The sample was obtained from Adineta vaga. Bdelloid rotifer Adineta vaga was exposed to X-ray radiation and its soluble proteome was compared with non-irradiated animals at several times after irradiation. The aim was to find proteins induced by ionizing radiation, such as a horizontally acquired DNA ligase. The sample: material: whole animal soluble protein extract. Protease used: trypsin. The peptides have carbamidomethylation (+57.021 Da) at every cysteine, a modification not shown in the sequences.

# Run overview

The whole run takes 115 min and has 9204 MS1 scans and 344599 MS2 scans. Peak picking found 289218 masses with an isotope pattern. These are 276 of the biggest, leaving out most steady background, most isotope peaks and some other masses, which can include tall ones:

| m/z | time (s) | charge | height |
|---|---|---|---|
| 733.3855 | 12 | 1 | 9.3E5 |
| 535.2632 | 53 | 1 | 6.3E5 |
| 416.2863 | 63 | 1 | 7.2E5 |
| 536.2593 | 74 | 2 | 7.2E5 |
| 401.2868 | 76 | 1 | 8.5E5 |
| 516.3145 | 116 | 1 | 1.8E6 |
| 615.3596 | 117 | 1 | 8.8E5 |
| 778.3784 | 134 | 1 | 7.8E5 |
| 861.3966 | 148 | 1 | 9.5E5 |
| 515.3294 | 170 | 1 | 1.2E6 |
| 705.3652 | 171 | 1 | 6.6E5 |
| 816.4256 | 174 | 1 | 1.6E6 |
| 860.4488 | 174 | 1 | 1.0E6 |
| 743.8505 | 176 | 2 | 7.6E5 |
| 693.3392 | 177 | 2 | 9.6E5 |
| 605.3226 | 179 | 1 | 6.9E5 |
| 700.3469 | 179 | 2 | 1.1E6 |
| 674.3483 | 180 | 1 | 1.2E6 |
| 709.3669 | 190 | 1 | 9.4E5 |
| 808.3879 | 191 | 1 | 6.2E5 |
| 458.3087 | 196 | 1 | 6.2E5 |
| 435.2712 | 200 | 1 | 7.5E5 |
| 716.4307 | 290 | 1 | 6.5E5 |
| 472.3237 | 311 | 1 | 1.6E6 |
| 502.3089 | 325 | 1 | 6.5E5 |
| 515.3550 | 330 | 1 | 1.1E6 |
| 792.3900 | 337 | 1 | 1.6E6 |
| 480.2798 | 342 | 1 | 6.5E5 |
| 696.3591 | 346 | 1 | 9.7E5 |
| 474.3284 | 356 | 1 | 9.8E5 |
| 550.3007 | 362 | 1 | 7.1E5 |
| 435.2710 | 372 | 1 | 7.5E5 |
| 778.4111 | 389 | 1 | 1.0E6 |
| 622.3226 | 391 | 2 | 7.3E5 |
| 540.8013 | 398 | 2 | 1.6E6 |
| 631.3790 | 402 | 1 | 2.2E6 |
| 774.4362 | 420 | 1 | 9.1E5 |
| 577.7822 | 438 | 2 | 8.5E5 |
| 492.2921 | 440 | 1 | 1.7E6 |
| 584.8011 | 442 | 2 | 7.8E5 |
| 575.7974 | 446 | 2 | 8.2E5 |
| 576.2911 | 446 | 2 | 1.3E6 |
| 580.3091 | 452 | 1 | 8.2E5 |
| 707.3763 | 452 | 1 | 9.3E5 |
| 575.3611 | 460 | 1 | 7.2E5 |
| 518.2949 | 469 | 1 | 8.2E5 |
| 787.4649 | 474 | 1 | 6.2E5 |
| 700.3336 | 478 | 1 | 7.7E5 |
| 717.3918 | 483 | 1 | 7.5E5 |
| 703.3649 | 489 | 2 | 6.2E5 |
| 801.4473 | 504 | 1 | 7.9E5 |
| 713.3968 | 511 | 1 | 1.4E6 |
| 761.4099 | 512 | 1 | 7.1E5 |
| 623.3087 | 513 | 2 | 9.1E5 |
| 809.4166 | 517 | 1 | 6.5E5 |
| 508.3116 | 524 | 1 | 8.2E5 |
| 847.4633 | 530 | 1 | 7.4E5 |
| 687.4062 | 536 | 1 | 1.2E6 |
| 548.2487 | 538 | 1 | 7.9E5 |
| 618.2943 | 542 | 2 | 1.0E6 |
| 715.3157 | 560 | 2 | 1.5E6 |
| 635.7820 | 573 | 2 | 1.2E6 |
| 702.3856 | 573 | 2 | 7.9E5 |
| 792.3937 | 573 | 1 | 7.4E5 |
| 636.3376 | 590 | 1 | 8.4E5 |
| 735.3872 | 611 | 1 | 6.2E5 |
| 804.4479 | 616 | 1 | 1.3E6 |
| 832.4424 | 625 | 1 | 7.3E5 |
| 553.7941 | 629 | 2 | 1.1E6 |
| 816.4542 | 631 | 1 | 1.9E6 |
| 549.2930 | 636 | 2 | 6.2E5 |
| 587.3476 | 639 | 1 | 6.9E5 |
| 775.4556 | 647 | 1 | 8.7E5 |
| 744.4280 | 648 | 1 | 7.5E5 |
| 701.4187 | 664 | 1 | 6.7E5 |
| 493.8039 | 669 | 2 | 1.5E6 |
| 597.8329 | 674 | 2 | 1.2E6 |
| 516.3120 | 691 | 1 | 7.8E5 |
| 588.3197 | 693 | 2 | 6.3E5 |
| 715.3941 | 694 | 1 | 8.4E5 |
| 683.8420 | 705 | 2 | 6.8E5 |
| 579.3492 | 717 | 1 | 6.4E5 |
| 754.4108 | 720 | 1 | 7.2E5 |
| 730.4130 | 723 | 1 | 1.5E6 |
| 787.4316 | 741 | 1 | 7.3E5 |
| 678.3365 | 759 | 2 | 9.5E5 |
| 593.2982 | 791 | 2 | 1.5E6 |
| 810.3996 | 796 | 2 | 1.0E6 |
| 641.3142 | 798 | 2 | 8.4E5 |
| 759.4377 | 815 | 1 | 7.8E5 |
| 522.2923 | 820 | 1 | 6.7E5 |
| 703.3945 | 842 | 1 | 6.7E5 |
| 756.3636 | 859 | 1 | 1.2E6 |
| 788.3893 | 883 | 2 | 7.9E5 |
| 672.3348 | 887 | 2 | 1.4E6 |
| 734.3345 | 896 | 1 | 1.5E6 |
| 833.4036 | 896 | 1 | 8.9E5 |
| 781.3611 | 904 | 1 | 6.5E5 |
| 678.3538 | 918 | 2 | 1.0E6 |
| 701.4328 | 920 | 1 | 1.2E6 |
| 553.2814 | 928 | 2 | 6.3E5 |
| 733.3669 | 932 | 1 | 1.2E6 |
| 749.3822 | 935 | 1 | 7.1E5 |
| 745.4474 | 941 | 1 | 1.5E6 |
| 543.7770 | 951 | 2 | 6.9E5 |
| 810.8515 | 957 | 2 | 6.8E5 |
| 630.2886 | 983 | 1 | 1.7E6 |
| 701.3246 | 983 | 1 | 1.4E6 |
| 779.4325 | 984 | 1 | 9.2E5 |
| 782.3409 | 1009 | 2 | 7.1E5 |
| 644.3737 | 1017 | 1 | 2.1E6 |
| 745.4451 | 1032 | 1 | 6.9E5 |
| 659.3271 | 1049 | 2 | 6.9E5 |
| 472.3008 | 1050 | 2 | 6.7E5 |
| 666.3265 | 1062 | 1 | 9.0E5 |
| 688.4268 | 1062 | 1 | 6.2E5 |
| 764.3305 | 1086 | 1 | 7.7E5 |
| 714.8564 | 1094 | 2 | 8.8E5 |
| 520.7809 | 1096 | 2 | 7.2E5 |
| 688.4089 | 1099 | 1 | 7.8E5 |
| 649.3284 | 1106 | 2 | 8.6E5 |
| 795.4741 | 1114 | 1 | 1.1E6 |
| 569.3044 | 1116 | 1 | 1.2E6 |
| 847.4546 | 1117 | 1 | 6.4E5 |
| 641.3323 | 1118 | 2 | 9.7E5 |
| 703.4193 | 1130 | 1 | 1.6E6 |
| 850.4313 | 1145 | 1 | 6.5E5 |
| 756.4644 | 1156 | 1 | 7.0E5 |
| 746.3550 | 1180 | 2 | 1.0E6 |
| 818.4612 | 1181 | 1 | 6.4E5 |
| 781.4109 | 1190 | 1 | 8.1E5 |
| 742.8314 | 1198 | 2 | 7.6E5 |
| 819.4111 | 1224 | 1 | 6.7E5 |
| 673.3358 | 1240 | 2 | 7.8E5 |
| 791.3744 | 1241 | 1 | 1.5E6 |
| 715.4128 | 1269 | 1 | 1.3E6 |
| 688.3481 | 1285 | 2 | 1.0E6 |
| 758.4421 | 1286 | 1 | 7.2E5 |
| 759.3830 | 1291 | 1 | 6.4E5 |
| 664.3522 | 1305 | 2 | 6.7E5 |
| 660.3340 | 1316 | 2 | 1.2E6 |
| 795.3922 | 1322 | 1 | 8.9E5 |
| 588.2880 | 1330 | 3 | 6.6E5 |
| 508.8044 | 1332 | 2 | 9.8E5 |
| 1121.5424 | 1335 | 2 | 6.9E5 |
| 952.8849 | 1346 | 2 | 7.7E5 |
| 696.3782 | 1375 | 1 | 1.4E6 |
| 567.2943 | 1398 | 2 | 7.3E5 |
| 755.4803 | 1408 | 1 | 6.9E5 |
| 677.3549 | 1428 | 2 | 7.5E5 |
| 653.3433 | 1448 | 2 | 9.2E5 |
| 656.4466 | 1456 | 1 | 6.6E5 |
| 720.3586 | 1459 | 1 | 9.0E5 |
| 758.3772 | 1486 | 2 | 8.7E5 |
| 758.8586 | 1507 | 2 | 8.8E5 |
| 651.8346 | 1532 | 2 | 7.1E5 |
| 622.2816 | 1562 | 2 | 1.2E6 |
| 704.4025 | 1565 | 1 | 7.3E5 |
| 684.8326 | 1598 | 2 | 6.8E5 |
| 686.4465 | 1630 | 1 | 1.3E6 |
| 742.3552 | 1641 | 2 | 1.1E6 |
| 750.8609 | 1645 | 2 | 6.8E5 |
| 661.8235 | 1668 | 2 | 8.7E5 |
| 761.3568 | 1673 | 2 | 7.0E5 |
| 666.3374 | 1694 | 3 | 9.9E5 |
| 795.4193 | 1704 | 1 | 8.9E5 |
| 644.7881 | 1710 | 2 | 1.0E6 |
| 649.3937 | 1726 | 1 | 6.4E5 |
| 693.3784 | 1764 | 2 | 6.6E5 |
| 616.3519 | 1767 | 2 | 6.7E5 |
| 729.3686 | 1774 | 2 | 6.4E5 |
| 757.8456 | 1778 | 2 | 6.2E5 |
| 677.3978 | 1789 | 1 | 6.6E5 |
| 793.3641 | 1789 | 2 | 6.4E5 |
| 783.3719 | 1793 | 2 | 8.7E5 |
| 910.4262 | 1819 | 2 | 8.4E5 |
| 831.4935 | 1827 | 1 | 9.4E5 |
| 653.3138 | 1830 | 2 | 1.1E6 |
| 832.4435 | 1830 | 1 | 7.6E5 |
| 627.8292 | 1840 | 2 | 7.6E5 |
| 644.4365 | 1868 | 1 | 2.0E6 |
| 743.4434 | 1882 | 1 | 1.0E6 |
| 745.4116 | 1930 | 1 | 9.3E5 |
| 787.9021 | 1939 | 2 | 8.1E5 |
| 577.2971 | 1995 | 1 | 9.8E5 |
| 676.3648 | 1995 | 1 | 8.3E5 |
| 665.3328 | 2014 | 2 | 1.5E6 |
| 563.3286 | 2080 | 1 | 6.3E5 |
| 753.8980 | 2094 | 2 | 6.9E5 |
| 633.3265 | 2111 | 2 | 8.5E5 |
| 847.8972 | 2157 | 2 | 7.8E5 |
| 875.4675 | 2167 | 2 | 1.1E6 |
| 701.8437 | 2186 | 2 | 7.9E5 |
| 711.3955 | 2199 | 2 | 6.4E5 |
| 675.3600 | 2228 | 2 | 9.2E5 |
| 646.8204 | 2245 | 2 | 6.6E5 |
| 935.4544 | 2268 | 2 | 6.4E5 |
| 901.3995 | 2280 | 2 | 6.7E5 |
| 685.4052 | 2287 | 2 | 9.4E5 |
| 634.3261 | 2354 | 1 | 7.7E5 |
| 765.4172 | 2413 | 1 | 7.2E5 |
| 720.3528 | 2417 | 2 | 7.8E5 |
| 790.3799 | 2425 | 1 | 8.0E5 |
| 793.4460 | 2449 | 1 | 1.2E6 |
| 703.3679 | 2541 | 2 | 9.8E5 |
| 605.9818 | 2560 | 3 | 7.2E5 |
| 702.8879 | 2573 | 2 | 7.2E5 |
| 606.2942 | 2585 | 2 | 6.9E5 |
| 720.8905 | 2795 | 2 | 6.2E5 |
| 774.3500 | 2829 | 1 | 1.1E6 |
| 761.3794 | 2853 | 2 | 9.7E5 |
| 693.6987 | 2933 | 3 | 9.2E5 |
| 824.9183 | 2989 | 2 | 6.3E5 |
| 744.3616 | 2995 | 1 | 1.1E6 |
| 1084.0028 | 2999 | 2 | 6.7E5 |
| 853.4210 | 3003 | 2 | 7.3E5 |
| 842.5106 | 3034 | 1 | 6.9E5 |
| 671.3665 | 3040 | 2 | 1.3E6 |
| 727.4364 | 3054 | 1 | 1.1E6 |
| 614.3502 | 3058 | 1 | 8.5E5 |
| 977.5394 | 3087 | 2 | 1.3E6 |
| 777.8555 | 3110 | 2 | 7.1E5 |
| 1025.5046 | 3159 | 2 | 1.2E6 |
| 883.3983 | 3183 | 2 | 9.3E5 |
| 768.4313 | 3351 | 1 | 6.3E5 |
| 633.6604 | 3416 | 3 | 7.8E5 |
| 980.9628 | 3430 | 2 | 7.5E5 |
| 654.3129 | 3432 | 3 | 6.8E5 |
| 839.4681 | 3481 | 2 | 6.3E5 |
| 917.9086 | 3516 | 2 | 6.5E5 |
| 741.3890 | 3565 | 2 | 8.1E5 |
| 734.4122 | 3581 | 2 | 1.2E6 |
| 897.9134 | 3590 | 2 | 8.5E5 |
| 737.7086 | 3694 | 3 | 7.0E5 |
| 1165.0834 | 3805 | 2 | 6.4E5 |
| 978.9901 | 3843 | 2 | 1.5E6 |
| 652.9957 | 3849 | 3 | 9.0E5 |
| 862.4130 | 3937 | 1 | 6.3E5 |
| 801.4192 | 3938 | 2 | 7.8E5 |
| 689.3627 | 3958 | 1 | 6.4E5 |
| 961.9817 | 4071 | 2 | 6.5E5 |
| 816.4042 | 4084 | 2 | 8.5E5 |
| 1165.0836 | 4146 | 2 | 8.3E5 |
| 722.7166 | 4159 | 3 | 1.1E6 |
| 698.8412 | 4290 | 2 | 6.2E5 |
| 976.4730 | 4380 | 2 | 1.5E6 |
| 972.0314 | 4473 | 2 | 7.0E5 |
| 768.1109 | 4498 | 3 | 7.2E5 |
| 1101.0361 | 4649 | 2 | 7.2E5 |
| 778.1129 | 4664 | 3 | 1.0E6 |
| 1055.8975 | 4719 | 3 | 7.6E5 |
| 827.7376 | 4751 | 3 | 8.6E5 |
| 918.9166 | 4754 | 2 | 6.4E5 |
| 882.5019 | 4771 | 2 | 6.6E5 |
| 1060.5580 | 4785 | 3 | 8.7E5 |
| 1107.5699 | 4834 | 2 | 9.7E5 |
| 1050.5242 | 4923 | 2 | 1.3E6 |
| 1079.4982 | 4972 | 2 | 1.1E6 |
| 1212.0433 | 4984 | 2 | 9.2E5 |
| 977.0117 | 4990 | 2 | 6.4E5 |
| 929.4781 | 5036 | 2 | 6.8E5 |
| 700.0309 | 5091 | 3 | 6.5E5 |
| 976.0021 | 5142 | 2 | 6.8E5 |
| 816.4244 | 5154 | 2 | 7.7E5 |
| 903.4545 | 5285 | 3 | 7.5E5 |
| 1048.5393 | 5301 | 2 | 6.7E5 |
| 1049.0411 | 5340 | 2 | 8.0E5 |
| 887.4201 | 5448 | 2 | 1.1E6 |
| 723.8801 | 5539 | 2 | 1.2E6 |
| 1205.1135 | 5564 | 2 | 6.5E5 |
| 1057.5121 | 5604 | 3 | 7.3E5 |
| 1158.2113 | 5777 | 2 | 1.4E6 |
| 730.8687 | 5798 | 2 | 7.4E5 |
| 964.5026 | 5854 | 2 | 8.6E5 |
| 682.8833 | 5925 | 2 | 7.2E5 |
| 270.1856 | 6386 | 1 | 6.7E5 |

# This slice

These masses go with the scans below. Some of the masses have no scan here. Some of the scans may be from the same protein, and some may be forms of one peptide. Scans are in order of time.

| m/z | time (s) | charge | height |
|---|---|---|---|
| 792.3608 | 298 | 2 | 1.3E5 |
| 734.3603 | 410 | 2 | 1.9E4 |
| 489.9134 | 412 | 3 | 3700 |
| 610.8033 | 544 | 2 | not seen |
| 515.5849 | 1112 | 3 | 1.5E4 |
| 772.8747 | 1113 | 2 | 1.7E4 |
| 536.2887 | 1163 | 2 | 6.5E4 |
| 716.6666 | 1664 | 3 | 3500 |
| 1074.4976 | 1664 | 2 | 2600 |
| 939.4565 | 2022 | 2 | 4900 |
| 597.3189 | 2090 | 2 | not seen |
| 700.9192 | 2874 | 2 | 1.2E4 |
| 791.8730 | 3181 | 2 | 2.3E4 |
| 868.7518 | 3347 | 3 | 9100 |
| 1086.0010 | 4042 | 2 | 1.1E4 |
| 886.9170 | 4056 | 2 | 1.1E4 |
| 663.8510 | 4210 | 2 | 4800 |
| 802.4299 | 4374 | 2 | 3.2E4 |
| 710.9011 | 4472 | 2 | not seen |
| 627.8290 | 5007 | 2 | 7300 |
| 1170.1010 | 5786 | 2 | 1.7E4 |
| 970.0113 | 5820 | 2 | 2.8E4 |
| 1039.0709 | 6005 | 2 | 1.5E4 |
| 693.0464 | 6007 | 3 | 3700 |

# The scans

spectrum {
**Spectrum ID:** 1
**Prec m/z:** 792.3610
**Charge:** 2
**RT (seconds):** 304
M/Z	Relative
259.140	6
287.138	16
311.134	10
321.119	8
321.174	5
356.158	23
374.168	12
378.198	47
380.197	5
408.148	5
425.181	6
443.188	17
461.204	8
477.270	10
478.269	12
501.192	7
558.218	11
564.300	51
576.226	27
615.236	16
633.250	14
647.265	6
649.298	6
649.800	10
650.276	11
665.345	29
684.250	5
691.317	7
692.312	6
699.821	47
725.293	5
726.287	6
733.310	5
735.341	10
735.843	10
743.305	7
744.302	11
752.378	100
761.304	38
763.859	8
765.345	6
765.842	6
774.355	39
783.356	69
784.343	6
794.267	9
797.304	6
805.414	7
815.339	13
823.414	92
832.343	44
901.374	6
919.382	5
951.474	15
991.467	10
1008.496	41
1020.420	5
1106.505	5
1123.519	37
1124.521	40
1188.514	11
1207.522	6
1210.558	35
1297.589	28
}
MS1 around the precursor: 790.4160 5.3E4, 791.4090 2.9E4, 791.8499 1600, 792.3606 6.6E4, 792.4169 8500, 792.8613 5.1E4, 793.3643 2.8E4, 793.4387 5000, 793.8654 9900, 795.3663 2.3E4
Labelled peaks: none made
Leading candidate: not identified

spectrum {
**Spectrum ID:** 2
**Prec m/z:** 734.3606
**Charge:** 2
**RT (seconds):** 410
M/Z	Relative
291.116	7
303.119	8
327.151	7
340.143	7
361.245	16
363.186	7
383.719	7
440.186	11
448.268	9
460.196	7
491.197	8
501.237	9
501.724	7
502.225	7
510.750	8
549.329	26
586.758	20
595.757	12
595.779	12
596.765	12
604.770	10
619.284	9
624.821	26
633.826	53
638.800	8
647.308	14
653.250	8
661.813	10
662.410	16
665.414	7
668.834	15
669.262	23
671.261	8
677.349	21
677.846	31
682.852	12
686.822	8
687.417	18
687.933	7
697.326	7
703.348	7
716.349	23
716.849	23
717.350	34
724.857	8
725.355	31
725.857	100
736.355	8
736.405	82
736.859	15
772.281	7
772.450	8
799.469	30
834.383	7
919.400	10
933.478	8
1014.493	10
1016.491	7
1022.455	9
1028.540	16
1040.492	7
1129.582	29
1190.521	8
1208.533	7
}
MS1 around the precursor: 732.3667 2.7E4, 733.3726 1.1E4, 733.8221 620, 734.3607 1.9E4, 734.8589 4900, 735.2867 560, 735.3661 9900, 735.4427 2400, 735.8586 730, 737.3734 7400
Labelled peaks:
y3	361.245
b4	440.186
y4	448.268
b8 2+	460.196
b9-H2O 2+	501.724
b9-H2O 2+ iso1	502.225
y5	549.329
b11-H2O 2+	595.757
b11 2+	604.770
y11-H2O 2+	624.821
y11 2+	633.826
y6	662.410
y12-NH3 2+	668.834
b6	669.262
y12 2+	677.349
y12 2+ iso1	677.846
parent-H2O 2+	725.355
parent-NH3 2+	725.857
y7	799.469
b8	919.400
y9	1028.540
y10	1129.582
b11-H2O	1190.521
b11	1208.533
Leading candidate: NSHTNDHLTSTLK 99%
From: BLOC-1-related complex subunit 7 (EDS130_LOCUS25123, A0A813ZC53, Adineta ricciae)

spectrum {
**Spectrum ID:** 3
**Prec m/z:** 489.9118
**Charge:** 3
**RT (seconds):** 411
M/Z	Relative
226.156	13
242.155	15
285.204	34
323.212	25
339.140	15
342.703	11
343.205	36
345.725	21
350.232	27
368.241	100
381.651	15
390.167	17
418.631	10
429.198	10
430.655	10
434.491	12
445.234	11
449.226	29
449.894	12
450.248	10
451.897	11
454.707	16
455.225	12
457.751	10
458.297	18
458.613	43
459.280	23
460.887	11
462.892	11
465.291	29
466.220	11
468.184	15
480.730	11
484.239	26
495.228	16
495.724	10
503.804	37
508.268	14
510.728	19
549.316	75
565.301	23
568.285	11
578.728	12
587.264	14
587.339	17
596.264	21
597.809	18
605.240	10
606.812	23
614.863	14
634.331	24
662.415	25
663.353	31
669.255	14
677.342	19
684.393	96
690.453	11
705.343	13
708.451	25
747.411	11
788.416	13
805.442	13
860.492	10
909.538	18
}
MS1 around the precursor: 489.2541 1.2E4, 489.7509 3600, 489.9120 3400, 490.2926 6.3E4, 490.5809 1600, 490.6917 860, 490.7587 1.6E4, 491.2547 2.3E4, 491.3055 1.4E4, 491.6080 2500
The same neutral mass as scan 2, at another charge and at about the same time. Recurring here: scan 2's b6, y5, y6 and y12 2+.
Labelled peaks:
b3	339.140
y12 3+	451.897
y8 2+	457.751
parent-NH3 3+	484.239
b9 2+	510.728
y5	549.316
y10 2+	565.301
b11-NH3 2+	596.264
y6	662.415
b6	669.255
y12 2+	677.342
Leading candidate: NSHTNDHLTSTLK 99%
From: BLOC-1-related complex subunit 7 (EDS130_LOCUS25123, A0A813ZC53, Adineta ricciae)

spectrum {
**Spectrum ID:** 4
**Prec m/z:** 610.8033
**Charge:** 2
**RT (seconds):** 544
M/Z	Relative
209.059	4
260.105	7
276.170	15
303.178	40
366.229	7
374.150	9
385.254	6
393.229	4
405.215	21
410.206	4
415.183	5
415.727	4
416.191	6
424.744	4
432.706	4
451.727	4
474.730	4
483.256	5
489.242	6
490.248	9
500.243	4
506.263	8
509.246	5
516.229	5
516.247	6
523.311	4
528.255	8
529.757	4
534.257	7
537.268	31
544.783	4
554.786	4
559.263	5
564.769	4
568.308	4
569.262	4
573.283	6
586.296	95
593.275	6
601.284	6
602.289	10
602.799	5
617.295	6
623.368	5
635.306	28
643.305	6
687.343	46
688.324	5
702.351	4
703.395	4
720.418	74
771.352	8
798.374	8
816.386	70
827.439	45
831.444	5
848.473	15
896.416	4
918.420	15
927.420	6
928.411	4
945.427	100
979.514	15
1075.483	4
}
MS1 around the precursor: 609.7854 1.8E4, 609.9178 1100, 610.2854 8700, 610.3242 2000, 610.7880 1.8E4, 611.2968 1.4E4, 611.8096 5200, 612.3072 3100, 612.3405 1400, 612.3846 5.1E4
Labelled peaks:
b2	276.170
y2	303.178
b3	405.215
y4	489.242
a4	506.263
b4-H2O	516.247
y9-H2O 2+	528.255
b4	534.257
y9 2+	537.268
y5	586.296
parent-NH3 2+	602.289
b5-H2O	617.295
b5	635.306
y6	687.343
y7-H2O	798.374
y7	816.386
b8	918.420
y8-H2O	927.420
y8-NH3	928.411
y8	945.427
Leading candidate: FKEETPADQR 99%
From: Uncharacterized protein (BJG266_LOCUS4744, A0A813Z6W4, Adineta steineri)

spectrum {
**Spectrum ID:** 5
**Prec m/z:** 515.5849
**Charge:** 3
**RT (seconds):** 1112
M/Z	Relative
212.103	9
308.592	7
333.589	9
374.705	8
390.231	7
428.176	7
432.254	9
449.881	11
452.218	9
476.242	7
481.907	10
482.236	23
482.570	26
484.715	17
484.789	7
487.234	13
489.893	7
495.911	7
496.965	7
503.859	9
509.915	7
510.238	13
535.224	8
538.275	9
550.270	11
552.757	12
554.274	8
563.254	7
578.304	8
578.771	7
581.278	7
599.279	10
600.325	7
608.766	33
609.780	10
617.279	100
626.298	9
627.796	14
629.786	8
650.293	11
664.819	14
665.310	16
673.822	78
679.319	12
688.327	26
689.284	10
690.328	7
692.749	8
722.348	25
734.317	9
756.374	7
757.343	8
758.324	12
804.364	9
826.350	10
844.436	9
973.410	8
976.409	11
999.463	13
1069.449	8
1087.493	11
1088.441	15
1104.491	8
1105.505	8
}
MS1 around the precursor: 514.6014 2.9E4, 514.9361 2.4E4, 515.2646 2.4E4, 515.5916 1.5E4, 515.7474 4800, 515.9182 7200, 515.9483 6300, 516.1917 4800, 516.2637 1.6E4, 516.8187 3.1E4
Labelled peaks:
internal-PN	212.103
internal-PNES	428.176
y8 2+	487.234
parent-NH3 3+	509.915
y9 2+	552.757
b10 2+	599.279
y10-NH3 2+	608.766
y10 2+	617.279
y11-H2O 2+	664.819
y11-NH3 2+	665.310
y11 2+	673.822
y6	688.327
y12 2+	722.348
internal-PIEMER	756.374
y7	844.436
y9-NH3	1087.493
Leading candidate: TPIEMERPNESNK 99%
From: Protein NDRG3 (XAT740_LOCUS1374, A0A813QKS8, Adineta ricciae)

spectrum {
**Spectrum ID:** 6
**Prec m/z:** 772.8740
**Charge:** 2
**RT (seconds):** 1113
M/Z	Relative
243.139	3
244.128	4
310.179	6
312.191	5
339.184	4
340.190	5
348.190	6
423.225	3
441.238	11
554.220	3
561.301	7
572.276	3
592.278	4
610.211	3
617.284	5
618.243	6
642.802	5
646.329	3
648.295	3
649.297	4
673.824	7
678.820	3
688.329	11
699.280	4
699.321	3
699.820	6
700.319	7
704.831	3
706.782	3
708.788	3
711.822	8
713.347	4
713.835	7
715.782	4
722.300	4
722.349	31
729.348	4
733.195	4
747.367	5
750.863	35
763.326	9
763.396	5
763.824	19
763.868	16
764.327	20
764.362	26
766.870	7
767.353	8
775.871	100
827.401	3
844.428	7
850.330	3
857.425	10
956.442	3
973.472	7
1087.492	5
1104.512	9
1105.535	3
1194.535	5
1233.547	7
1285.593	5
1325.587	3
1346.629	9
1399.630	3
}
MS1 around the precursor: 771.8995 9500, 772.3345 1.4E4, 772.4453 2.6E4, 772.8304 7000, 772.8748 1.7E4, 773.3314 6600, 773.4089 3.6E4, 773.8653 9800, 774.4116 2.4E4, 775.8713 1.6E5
The same neutral mass as scan 5, at another charge and at about the same time. Recurring here: scan 5's y6, y7, y10 2+, y11 2+ and y12 2+.
Labelled peaks:
y2-NH3	244.128
b3	312.191
internal-PIE	340.190
y3	348.190
b4-H2O	423.225
b4	441.238
b5	572.276
y10 2+	617.284
b11 2+	642.802
y11 2+	673.824
y6	688.329
b12 2+	699.820
b12 2+ iso1	700.319
y12-H2O 2+	713.347
y12-NH3 2+	713.835
y12 2+	722.349
parent-H2O 2+	763.868
parent-NH3 2+	764.362
y7-NH3	827.401
y7	844.428
b7	857.425
y8-NH3	956.442
y8	973.472
y9-NH3	1087.492
y9	1104.512
y10	1233.547
y11	1346.629
Leading candidate: TPIEMERPNESNK 99%
From: Protein NDRG3 (XAT740_LOCUS1374, A0A813QKS8, Adineta ricciae)

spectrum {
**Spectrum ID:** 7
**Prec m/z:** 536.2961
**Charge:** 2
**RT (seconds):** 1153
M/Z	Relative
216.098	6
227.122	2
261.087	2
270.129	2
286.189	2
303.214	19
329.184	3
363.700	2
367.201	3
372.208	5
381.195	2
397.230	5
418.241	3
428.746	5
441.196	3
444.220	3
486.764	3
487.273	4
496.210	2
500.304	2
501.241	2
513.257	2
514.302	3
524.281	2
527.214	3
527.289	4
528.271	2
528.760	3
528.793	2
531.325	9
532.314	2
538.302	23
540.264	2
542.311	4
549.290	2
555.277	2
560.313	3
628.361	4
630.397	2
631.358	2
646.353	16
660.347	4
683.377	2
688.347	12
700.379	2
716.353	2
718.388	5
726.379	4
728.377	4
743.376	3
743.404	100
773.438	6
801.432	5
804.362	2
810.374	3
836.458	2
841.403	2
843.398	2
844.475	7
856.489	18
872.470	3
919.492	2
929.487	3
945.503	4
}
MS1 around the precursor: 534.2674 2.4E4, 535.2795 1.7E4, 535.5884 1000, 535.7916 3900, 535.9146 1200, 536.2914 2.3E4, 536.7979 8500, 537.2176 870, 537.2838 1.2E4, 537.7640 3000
Labelled peaks:
b2	216.098
y2-NH3	286.189
y2	303.214
b3	329.184
y6 2+	372.208
y3	418.241
y7 2+	428.746
internal-PDID	441.196
y4-NH3	514.302
parent-H2O 2+	527.289
y4	531.325
y5	646.353
y6-NH3	726.379
y6	743.404
y7	856.489
Leading candidate: SQIPDIDKR 99%
From: Uncharacterized protein (BJG266_LOCUS4744, A0A813Z6W4, Adineta steineri)

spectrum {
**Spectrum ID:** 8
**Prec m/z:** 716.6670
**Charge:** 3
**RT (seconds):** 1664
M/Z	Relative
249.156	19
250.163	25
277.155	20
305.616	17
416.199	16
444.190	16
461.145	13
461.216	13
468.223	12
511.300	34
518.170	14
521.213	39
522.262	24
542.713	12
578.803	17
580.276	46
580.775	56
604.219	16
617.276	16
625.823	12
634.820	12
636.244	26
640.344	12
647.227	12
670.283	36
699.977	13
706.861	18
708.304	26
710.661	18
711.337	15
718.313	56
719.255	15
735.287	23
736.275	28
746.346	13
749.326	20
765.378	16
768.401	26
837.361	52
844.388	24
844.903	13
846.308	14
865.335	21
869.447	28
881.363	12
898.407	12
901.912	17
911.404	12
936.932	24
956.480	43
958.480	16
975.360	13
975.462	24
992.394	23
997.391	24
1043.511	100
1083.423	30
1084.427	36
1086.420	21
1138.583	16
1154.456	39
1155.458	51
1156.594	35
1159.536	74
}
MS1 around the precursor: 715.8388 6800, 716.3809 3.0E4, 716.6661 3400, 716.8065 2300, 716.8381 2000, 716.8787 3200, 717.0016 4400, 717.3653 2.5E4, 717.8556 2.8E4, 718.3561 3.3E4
Labelled peaks:
b4-NH3	444.190
internal-ANCD	461.145
b4	461.216
y4	511.300
internal-NCDQ	518.170
y9 2+	522.262
y10 2+	578.803
b5-NH3	604.219
y5	640.344
y12 2+	706.861
parent-H2O 3+	710.661
b6-NH3	719.255
b6	736.275
y6	768.401
y14 2+	844.388
y7	869.447
y16 2+	936.932
y8	956.480
b8-NH3	975.360
b8	992.394
y9	1043.511
y10-H2O	1138.583
y10	1156.594
Leading candidate: QFANCDQQLSSTQEHINK 99%
From: BLOC-1-related complex subunit 7 (EDS130_LOCUS25123, A0A813ZC53, Adineta ricciae)
Further peaks fit a co-eluting peptide: YIASCSIDGECR (2+), giving b2 277.155, y4 521.213, y5 636.244, y6 749.326, y9 1083.423, y10 1154.456

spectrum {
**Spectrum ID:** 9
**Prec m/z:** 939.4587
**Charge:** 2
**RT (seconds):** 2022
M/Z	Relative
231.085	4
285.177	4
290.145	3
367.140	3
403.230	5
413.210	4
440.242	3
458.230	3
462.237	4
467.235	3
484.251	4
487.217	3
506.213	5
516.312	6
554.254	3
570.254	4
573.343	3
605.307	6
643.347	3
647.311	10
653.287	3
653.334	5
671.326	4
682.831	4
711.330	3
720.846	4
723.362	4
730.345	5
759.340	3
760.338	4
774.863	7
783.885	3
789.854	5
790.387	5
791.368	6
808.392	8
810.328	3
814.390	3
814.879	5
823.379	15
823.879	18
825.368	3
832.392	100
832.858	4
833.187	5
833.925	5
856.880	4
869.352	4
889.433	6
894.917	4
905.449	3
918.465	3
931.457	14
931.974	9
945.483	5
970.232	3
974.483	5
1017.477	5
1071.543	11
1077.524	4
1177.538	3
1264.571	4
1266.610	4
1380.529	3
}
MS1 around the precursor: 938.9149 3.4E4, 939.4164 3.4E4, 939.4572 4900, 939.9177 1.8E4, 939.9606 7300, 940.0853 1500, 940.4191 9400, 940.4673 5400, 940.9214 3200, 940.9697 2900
Labelled peaks:
y3	413.210
b4	440.242
y4	484.251
y5	647.311
y13-NH3 2+	711.330
y14-H2O 2+	774.863
y15-H2O 2+	823.379
y15-NH3 2+	823.879
y15 2+	832.392
y8	945.483
Leading candidate: TIPQSSSTMGQIYAEHK 90%
From: Uncharacterized protein (BJG266_LOCUS4744, A0A813Z6W4, Adineta steineri)
Further peaks fit a co-eluting peptide: TLVQNDHPNSQEILDR (2+), giving y2 290.145, y3 403.230, y4 516.312, b7 808.392, b8 905.449, y8 974.483, y9 1071.543

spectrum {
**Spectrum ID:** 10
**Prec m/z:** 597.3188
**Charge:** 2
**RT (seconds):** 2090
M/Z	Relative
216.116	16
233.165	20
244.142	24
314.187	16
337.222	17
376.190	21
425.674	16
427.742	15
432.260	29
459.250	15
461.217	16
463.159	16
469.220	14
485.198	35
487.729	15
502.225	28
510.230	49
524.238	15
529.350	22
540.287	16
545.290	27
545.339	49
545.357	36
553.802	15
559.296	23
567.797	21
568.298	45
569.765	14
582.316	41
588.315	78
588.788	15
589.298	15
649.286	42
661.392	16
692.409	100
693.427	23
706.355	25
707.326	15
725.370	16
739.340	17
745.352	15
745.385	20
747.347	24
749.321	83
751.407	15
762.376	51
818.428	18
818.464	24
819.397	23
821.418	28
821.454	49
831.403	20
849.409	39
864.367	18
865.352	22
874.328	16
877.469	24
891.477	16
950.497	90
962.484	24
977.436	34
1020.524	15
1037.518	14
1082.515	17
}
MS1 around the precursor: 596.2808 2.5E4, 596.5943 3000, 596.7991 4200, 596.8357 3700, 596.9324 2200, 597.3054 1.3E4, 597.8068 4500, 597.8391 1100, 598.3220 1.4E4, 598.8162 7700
Labelled peaks:
b2	244.142
y4	432.260
b4-NH3	485.198
b4	502.225
y9-NH3 2+	545.290
y5	545.339
y9 2+	553.802
parent-H2O 2+	588.315
b5	649.286
y6	692.409
b6-NH3	745.352
b6	762.376
a7	821.418
y7	821.454
b7-H2O	831.403
b7	849.409
y8	950.497
b8	962.484
Leading candidate: SREEFLSLGR 99%
From: GTP cyclohydrolase 1 (QVE165_LOCUS11566, A0A814CAT4, Adineta steineri)

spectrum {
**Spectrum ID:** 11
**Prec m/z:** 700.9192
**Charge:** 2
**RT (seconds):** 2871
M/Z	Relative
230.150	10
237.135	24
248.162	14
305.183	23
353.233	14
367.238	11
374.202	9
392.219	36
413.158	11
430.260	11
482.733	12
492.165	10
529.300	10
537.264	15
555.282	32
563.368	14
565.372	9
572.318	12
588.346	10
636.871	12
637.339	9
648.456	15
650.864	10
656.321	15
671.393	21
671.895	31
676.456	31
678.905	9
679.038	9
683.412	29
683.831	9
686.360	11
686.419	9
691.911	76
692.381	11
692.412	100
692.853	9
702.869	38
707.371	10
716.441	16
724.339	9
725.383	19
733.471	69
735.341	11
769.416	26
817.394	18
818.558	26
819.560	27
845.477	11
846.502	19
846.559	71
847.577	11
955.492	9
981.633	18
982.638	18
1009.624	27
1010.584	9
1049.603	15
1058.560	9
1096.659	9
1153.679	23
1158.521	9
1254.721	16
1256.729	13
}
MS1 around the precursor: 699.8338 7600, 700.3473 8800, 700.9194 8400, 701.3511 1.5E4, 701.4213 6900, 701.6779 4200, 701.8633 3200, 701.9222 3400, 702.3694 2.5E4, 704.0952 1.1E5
Labelled peaks:
y2-H2O	230.150
b2-NH3	237.135
y2	248.162
y3	305.183
b3	353.233
b7 2+	367.238
y4-H2O	374.202
y4	392.219
y5-H2O	537.264
y5	555.282
b5	563.368
a6	648.456
b6	676.456
parent-H2O 2+	691.911
parent-NH3 2+	692.412
y7-H2O	707.371
b7-NH3	716.441
y7	725.383
b7	733.471
b8	846.559
a9	981.633
a9 iso1	982.638
b9	1009.624
b10	1096.659
b11	1153.679
b12	1254.721
Leading candidate: RPVPLLGLYSGTK 99%
From: Uncharacterized protein (EDS130_LOCUS19191, A0A814MZX6, Adineta ricciae)

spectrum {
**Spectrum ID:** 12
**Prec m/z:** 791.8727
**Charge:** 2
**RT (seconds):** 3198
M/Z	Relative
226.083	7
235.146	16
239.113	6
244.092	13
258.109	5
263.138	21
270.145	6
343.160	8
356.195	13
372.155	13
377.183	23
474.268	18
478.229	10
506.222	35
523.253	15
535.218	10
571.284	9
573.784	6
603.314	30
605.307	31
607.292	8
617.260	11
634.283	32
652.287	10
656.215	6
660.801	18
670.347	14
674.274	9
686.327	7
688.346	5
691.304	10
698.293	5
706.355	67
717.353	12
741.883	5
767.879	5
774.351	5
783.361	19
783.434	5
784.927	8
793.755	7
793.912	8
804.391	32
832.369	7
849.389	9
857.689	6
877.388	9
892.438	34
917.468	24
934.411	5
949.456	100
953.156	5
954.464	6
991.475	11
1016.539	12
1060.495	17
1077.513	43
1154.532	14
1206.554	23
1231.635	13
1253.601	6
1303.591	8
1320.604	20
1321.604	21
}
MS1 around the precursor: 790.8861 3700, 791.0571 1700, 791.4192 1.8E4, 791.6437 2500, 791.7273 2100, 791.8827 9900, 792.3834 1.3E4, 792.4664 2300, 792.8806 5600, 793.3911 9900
Labelled peaks:
b3	343.160
b4	506.222
y5-NH3	617.260
y5	634.283
y6-NH3	674.274
y6	691.304
parent-NH3 2+	783.361
y7	804.391
b7	892.438
y8	917.468
b8	949.456
y9-NH3	1060.495
y9	1077.513
Leading candidate: NVEYCLLGDQTDR 55%
From: Uncharacterized protein (EDS130_LOCUS3618, A0A813R308, Adineta ricciae), if the peptide is right

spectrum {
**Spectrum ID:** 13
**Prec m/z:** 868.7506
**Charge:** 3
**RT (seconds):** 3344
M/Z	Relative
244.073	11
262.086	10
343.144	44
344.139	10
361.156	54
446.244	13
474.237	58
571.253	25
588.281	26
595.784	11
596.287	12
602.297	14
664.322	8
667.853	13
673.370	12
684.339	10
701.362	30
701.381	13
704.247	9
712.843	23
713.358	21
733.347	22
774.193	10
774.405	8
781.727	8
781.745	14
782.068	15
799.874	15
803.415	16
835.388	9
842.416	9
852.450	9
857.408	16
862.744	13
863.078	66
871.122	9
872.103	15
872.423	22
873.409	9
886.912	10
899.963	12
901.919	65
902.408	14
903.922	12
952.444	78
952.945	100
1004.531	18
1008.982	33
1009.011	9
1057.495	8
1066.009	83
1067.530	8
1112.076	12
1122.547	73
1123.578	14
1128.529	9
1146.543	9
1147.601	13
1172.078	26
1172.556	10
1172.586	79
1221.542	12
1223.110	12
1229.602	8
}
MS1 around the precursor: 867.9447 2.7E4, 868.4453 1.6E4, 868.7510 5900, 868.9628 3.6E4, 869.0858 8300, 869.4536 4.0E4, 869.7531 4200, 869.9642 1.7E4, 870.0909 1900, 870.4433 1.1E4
Labelled peaks: none made
Leading candidate: no confident match

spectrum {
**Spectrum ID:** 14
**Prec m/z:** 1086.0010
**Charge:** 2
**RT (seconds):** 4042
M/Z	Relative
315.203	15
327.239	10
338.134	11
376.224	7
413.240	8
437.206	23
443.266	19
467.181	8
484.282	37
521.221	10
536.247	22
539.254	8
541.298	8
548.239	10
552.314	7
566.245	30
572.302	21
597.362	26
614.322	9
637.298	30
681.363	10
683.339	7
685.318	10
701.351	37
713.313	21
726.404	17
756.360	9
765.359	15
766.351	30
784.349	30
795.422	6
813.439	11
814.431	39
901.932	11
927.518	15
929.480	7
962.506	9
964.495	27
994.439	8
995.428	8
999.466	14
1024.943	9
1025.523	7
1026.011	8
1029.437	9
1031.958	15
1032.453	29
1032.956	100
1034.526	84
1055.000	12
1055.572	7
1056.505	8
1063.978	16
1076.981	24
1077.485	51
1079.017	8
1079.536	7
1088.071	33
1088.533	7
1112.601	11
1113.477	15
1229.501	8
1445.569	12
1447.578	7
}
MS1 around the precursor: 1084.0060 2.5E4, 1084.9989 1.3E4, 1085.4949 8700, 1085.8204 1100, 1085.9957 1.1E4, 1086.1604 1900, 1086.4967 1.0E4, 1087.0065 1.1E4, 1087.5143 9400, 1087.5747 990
Labelled peaks: none made
Leading candidate: none found

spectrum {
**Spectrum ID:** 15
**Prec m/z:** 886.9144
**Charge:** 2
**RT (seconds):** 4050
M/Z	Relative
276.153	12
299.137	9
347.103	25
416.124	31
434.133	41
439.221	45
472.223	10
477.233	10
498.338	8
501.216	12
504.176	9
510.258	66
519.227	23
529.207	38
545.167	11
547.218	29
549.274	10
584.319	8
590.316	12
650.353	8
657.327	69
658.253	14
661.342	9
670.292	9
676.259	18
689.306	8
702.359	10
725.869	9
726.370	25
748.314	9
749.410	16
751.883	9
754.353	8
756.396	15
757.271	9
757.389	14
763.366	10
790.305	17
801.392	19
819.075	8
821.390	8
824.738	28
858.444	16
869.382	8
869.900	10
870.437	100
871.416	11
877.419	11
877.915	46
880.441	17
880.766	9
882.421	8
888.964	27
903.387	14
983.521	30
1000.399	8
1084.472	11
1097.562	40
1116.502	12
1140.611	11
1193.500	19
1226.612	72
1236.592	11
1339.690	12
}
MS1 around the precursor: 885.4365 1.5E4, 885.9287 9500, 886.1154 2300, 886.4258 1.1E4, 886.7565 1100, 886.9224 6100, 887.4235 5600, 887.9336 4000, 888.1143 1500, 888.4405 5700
Labelled peaks:
y2	276.153
b3	347.103
b4-H2O	416.124
b4	434.133
y3	439.221
a5	519.227
b5-H2O	529.207
b5	547.218
b6-H2O	658.253
y11-H2O 2+	661.342
b6	676.259
y6	756.396
b7	790.305
y7	870.437
parent-H2O 2+	877.915
b8	903.387
y8	983.521
b9-NH3	1000.399
y9	1097.562
y10	1226.612
y11	1339.690
Leading candidate: ACDSIENINIFGYEK 99%
From: Uncharacterized protein (KXQ929_LOCUS4473, A0A818MGG6, Adineta steineri)

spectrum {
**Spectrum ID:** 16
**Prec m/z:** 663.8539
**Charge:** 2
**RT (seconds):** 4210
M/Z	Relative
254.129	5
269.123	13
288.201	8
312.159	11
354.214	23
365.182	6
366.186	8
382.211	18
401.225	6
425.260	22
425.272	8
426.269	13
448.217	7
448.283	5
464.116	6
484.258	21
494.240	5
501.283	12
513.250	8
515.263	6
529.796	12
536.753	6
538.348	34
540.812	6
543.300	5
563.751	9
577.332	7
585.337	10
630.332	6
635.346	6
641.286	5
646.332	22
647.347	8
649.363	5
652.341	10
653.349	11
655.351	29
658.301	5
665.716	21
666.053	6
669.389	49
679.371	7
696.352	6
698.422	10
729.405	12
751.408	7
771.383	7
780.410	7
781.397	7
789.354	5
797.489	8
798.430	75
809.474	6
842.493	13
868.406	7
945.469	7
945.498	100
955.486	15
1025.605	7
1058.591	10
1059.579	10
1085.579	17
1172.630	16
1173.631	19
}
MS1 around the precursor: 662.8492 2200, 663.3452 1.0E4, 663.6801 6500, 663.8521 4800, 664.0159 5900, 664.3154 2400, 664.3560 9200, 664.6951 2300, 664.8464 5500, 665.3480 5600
Labelled peaks:
b3	269.123
y2	288.201
a4	354.214
b4-NH3	365.182
b4	382.211
y3	425.260
y8 2+	529.796
y4	538.348
y10 2+	635.346
b6-NH3	641.286
parent-NH3 2+	655.351
y5	669.389
y6-H2O	780.410
y6-NH3	781.397
b7	789.354
y6	798.430
y7	945.498
y8	1058.591
y9	1172.630
y9 iso1	1173.631
Leading candidate: GPNLFEMIHIR 99%
From: Uncharacterized protein (EDS130_LOCUS9093, A0A813YQG0, Adineta ricciae)

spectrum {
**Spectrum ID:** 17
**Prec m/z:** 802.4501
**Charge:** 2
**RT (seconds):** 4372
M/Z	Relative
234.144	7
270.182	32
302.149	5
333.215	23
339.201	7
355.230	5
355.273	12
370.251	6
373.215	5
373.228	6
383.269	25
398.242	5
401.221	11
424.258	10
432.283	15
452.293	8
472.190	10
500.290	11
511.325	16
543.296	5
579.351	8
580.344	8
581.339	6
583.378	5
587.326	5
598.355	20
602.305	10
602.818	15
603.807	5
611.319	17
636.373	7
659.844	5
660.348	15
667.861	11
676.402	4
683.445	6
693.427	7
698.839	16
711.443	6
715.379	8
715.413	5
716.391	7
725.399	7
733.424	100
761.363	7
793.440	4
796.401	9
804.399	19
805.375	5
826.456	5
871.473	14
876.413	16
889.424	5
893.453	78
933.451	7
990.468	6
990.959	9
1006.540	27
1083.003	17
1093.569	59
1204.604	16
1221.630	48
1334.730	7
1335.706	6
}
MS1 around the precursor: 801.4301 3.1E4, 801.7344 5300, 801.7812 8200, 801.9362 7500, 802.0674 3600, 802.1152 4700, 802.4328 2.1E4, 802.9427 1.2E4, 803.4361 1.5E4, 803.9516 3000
Labelled peaks:
y2	234.144
b3	270.182
internal-PGF	302.149
y3	333.215
a4	355.273
b4	383.269
internal-PGFV	401.221
y4	432.283
internal-PGFVV	500.290
b5	511.325
y5	579.351
b6-H2O	580.344
b6	598.355
y11 2+	611.319
y6	636.373
y12 2+	667.861
a7	683.445
b7-H2O	693.427
b7	711.443
y7-H2O	715.413
y7-NH3	716.391
y7	733.424
parent-H2O 2+	793.440
b8	871.473
y8	893.453
y9	1006.540
y10	1093.569
y11-NH3	1204.604
y11	1221.630
y12	1334.730
Leading candidate: GVLIQSLCPGFVVSK 99%
From: Uncharacterized protein (EDS130_LOCUS19191, A0A814MZX6, Adineta ricciae)

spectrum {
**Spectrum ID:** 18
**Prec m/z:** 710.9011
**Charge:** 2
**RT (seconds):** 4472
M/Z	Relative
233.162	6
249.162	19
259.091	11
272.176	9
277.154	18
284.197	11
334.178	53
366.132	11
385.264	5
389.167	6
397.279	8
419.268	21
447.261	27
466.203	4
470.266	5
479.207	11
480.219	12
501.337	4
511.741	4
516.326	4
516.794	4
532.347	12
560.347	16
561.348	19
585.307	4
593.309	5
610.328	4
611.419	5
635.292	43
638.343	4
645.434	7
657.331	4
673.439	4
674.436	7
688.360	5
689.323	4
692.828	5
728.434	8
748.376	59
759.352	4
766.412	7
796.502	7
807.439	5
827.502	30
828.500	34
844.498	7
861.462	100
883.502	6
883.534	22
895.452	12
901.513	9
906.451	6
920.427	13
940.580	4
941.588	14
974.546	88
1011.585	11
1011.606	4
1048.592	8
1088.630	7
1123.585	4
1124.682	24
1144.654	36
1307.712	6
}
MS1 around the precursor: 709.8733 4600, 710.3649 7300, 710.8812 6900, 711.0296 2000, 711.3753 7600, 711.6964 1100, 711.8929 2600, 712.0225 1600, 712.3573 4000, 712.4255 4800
Labelled peaks:
a2	249.162
b2	277.154
internal-GLI	284.197
b3	334.178
internal-GLIL	397.279
a4	419.268
b4	447.261
a5	532.347
b5	560.347
y5	635.292
a6	645.434
b6	673.439
y6	748.376
y7	861.462
b8-NH3	883.534
y8	974.546
y10	1144.654
y11	1307.712
Leading candidate: IYGLILINCVSR 99%
From: Protein NDRG3 (XAT740_LOCUS1374, A0A813QKS8, Adineta ricciae)

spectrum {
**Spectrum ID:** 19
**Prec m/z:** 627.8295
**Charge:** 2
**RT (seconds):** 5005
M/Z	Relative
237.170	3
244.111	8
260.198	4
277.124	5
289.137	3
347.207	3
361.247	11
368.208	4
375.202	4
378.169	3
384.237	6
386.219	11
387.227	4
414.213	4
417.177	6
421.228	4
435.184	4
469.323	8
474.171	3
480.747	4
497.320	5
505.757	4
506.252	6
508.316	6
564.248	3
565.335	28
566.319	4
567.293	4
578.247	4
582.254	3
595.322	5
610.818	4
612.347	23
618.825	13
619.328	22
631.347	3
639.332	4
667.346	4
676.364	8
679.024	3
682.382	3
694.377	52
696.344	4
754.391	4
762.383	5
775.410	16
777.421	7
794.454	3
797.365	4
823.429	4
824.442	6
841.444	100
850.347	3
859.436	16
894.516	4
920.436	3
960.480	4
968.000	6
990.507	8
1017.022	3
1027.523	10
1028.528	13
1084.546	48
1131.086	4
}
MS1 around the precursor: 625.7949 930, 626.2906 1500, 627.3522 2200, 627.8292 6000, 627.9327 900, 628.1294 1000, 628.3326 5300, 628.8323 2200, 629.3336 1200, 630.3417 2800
Labelled peaks:
internal-GW	244.111
y2	260.198
y3	361.247
a4	386.219
b4	414.213
y7 2+	421.228
internal-EGFT	435.184
y8-NH3 2+	505.757
y4	508.316
y5	565.335
parent-H2O 2+	618.825
y6-H2O	676.364
y6	694.377
y7-H2O	823.429
y7	841.444
y8	1027.523
y9	1084.546
Leading candidate: GIGWFEGFTLK 99%
From: Protein NDRG3 (XAT740_LOCUS1374, A0A813QKS8, Adineta ricciae)

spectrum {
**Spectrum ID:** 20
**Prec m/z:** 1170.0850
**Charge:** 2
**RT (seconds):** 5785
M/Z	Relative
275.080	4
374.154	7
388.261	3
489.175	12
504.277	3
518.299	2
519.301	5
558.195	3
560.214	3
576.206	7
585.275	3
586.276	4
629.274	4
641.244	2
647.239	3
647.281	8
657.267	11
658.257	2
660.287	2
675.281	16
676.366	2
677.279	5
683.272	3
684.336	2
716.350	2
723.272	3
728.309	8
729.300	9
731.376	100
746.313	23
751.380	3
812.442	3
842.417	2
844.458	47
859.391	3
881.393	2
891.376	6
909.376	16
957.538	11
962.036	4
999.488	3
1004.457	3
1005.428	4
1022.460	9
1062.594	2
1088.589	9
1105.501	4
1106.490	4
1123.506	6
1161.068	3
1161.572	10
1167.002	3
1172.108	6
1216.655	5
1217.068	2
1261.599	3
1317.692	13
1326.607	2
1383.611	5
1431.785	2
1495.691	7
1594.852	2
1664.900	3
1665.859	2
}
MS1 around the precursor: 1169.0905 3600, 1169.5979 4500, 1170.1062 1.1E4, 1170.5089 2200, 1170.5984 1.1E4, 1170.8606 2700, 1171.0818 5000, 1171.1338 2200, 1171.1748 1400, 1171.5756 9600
Labelled peaks:
b2	275.080
b3	374.154
y3	388.261
b4	489.175
y4	519.301
b5-H2O	558.195
b5	576.206
a6	647.281
b6-H2O	657.267
b6-NH3	658.257
b6	675.281
b7-H2O	728.309
y6	731.376
b7	746.313
y7	844.458
b8-H2O	891.376
b8	909.376
y8	957.538
b9-H2O	1004.457
b9-NH3	1005.428
b9	1022.460
y9	1088.589
b10-H2O	1105.501
b10-NH3	1106.490
b10	1123.506
parent-H2O 2+	1161.068
parent-NH3 2+	1161.572
y10	1216.655
y11	1317.692
b13	1495.691
Leading candidate: CNVDSVAYLTQMILPDMLQK 99%
From: Uncharacterized protein (EDS130_LOCUS19191, A0A814MZX6, Adineta ricciae)

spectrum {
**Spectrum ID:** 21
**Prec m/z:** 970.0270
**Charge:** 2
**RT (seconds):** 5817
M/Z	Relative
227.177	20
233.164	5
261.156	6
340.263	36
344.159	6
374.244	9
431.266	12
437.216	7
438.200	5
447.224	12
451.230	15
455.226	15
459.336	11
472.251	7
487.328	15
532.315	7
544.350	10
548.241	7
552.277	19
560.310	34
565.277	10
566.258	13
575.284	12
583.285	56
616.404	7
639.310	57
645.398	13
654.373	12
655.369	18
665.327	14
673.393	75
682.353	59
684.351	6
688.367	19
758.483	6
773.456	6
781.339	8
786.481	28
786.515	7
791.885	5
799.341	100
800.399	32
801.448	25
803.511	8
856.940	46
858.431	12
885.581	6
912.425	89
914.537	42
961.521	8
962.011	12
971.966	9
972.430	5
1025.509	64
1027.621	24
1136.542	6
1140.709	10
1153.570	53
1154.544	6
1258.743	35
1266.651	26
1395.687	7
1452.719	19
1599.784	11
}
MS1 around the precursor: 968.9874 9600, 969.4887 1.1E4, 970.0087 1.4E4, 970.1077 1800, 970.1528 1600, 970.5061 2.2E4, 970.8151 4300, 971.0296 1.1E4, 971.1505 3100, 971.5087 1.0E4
Labelled peaks:
b2	227.177
b3	340.263
internal-LIF	374.244
internal-LIFG	431.266
internal-IFGE	447.224
y3	451.230
a4	459.336
b4	487.328
b5	544.350
y4	552.277
y5	639.310
a6	645.398
b6	673.393
a7	758.483
y6-H2O	781.339
b7	786.481
y13-NH3 2+	791.885
y6	799.341
y13 2+	800.399
y14 2+	856.940
y7	912.425
b8	914.537
y8	1025.509
b9	1027.621
y9-NH3	1136.542
b10	1140.709
y9	1153.570
y10	1266.651
y11	1395.687
y12	1452.719
y13	1599.784
Leading candidate: ILIFGELQLLCSTFER 99%
From: Uncharacterized protein (EDS130_LOCUS14958, A0A814GZE2, Adineta ricciae)

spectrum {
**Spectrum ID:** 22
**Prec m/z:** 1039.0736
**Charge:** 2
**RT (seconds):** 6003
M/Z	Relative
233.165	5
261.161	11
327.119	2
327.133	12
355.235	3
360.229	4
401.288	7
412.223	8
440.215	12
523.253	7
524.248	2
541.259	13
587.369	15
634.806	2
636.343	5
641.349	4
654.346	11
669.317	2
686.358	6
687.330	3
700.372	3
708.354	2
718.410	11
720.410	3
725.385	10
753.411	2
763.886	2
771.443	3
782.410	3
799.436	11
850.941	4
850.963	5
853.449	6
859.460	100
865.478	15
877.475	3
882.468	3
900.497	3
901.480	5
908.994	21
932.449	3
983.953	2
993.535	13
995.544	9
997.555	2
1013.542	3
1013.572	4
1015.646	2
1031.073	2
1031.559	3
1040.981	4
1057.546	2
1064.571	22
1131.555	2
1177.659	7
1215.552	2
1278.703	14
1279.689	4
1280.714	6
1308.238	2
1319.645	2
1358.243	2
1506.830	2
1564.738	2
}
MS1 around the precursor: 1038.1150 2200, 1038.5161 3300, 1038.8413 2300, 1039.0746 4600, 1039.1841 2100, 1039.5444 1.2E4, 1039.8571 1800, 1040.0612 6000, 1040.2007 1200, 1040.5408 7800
Labelled peaks:
a2	233.165
b2	261.161
internal-PND	327.133
b3	360.229
y3	401.288
internal-PNDI	440.215
y4	587.369
internal-PNDITI	654.346
b6-NH3	669.317
b6	686.358
y5	718.410
a7	771.443
b7-NH3	782.410
b7	799.436
y14-NH3 2+	850.941
y14 2+	859.460
y6	865.478
b8-H2O	882.468
b8	900.497
y15 2+	908.994
y7	993.535
b9	1013.572
y8	1064.571
y9	1177.659
y10	1278.703
y12	1506.830
Leading candidate: FLVPNDITIAQFMWIIR 99%
From: Uncharacterized protein (BJG266_LOCUS4744, A0A813Z6W4, Adineta steineri)

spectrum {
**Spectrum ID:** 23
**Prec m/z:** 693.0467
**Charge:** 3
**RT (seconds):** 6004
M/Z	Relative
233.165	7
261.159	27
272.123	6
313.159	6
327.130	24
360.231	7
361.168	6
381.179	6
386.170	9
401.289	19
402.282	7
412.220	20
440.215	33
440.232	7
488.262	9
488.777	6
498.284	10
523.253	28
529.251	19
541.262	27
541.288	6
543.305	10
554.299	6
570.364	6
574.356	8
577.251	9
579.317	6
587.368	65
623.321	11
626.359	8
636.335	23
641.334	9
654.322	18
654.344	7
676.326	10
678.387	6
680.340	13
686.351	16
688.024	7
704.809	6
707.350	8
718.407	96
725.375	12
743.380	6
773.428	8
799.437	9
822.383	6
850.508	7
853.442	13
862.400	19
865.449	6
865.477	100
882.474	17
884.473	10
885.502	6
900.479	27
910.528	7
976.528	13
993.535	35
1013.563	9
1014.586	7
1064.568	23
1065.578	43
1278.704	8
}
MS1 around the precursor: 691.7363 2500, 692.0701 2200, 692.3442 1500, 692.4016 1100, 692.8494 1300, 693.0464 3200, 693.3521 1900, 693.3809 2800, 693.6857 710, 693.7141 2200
Same neutral mass as scan 22, at another charge and at about the same time. The peaks in common include scan 22's b9, y3, y4, y5, y6, y7, y8 and y10.
Labelled peaks:
a2	233.165
b2	261.159
internal-PND	327.130
b3	360.231
y3	401.289
internal-PNDI	440.215
internal-PNDIT	541.262
b5-NH3	554.299
y4	587.368
internal-PNDITI	654.344
b6	686.351
y5	718.407
b7	799.437
y6	865.477
b8-H2O	882.474
b8	900.479
y7	993.535
b9	1013.563
y8	1064.568
y10	1278.704
Leading candidate: FLVPNDITIAQFMWIIR 99%
From: Uncharacterized protein (BJG266_LOCUS4744, A0A813Z6W4, Adineta steineri)

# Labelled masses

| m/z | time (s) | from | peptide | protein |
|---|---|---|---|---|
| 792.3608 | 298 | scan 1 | unknown | - |
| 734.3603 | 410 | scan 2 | NSHTNDHLTSTLK | BLOC-1-related complex subunit 7 (A0A813ZC53) |
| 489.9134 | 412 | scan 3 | NSHTNDHLTSTLK | BLOC-1-related complex subunit 7 (A0A813ZC53) |
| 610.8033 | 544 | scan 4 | FKEETPADQR | Uncharacterized protein (A0A813Z6W4) |
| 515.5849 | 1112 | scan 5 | TPIEMERPNESNK | Protein NDRG3 (A0A813QKS8) |
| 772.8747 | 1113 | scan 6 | TPIEMERPNESNK | Protein NDRG3 (A0A813QKS8) |
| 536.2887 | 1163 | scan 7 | SQIPDIDKR | Uncharacterized protein (A0A813Z6W4) |
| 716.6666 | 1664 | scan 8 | QFANCDQQLSSTQEHINK | BLOC-1-related complex subunit 7 (A0A813ZC53) |
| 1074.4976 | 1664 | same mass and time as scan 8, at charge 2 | QFANCDQQLSSTQEHINK | BLOC-1-related complex subunit 7 (A0A813ZC53) |
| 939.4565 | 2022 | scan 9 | TIPQSSSTMGQIYAEHK | Uncharacterized protein (A0A813Z6W4) |
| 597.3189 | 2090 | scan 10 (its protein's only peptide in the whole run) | SREEFLSLGR | GTP cyclohydrolase 1 (A0A814CAT4) (rests on one peptide) |
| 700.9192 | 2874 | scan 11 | RPVPLLGLYSGTK | Uncharacterized protein (A0A814MZX6) |
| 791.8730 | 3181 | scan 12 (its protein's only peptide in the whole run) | NVEYCLLGDQTDR (uncertain) | Uncharacterized protein (A0A813R308), if the peptide is right (rests on one peptide) |
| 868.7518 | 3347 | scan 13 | unknown | - |
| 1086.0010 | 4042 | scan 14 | unknown | - |
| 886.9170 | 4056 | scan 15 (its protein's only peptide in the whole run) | ACDSIENINIFGYEK | Uncharacterized protein (A0A818MGG6) (rests on one peptide) |
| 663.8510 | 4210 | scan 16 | GPNLFEMIHIR | Uncharacterized protein (A0A813YQG0) |
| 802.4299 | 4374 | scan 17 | GVLIQSLCPGFVVSK | Uncharacterized protein (A0A814MZX6) |
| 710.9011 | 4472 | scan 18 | IYGLILINCVSR | Protein NDRG3 (A0A813QKS8) |
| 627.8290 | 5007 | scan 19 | GIGWFEGFTLK | Protein NDRG3 (A0A813QKS8) |
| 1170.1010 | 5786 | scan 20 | CNVDSVAYLTQMILPDMLQK | Uncharacterized protein (A0A814MZX6) |
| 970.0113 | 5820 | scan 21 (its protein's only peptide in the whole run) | ILIFGELQLLCSTFER | Uncharacterized protein (A0A814GZE2) (rests on one peptide) |
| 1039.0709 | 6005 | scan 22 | FLVPNDITIAQFMWIIR | Uncharacterized protein (A0A813Z6W4) |
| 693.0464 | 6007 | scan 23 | FLVPNDITIAQFMWIIR | Uncharacterized protein (A0A813Z6W4) |

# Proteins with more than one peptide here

- Scans 2, 3 and 8: 2 peptides of BLOC-1-related complex subunit 7 (EDS130_LOCUS25123, A0A813ZC53, Adineta ricciae). These scans cover residues 42-72 of its 109 residues.
- Scans 4, 7, 9, 22 and 23: 4 peptides of Uncharacterized protein (BJG266_LOCUS4744, A0A813Z6W4, Adineta steineri). These scans cover residues 5-14, 39-47, 49-65 and 83-99 of its 116 residues.
- Scans 5, 6, 18 and 19: 3 peptides of Protein NDRG3 (XAT740_LOCUS1374, A0A813QKS8, Adineta ricciae). These scans cover residues 167-189 and 252-264 of its 412 residues.
- Scans 11, 17 and 20: 3 peptides of Uncharacterized protein (EDS130_LOCUS19191, A0A814MZX6, Adineta ricciae). These scans cover residues 150-169, 184-196 and 214-228 of its 302 residues.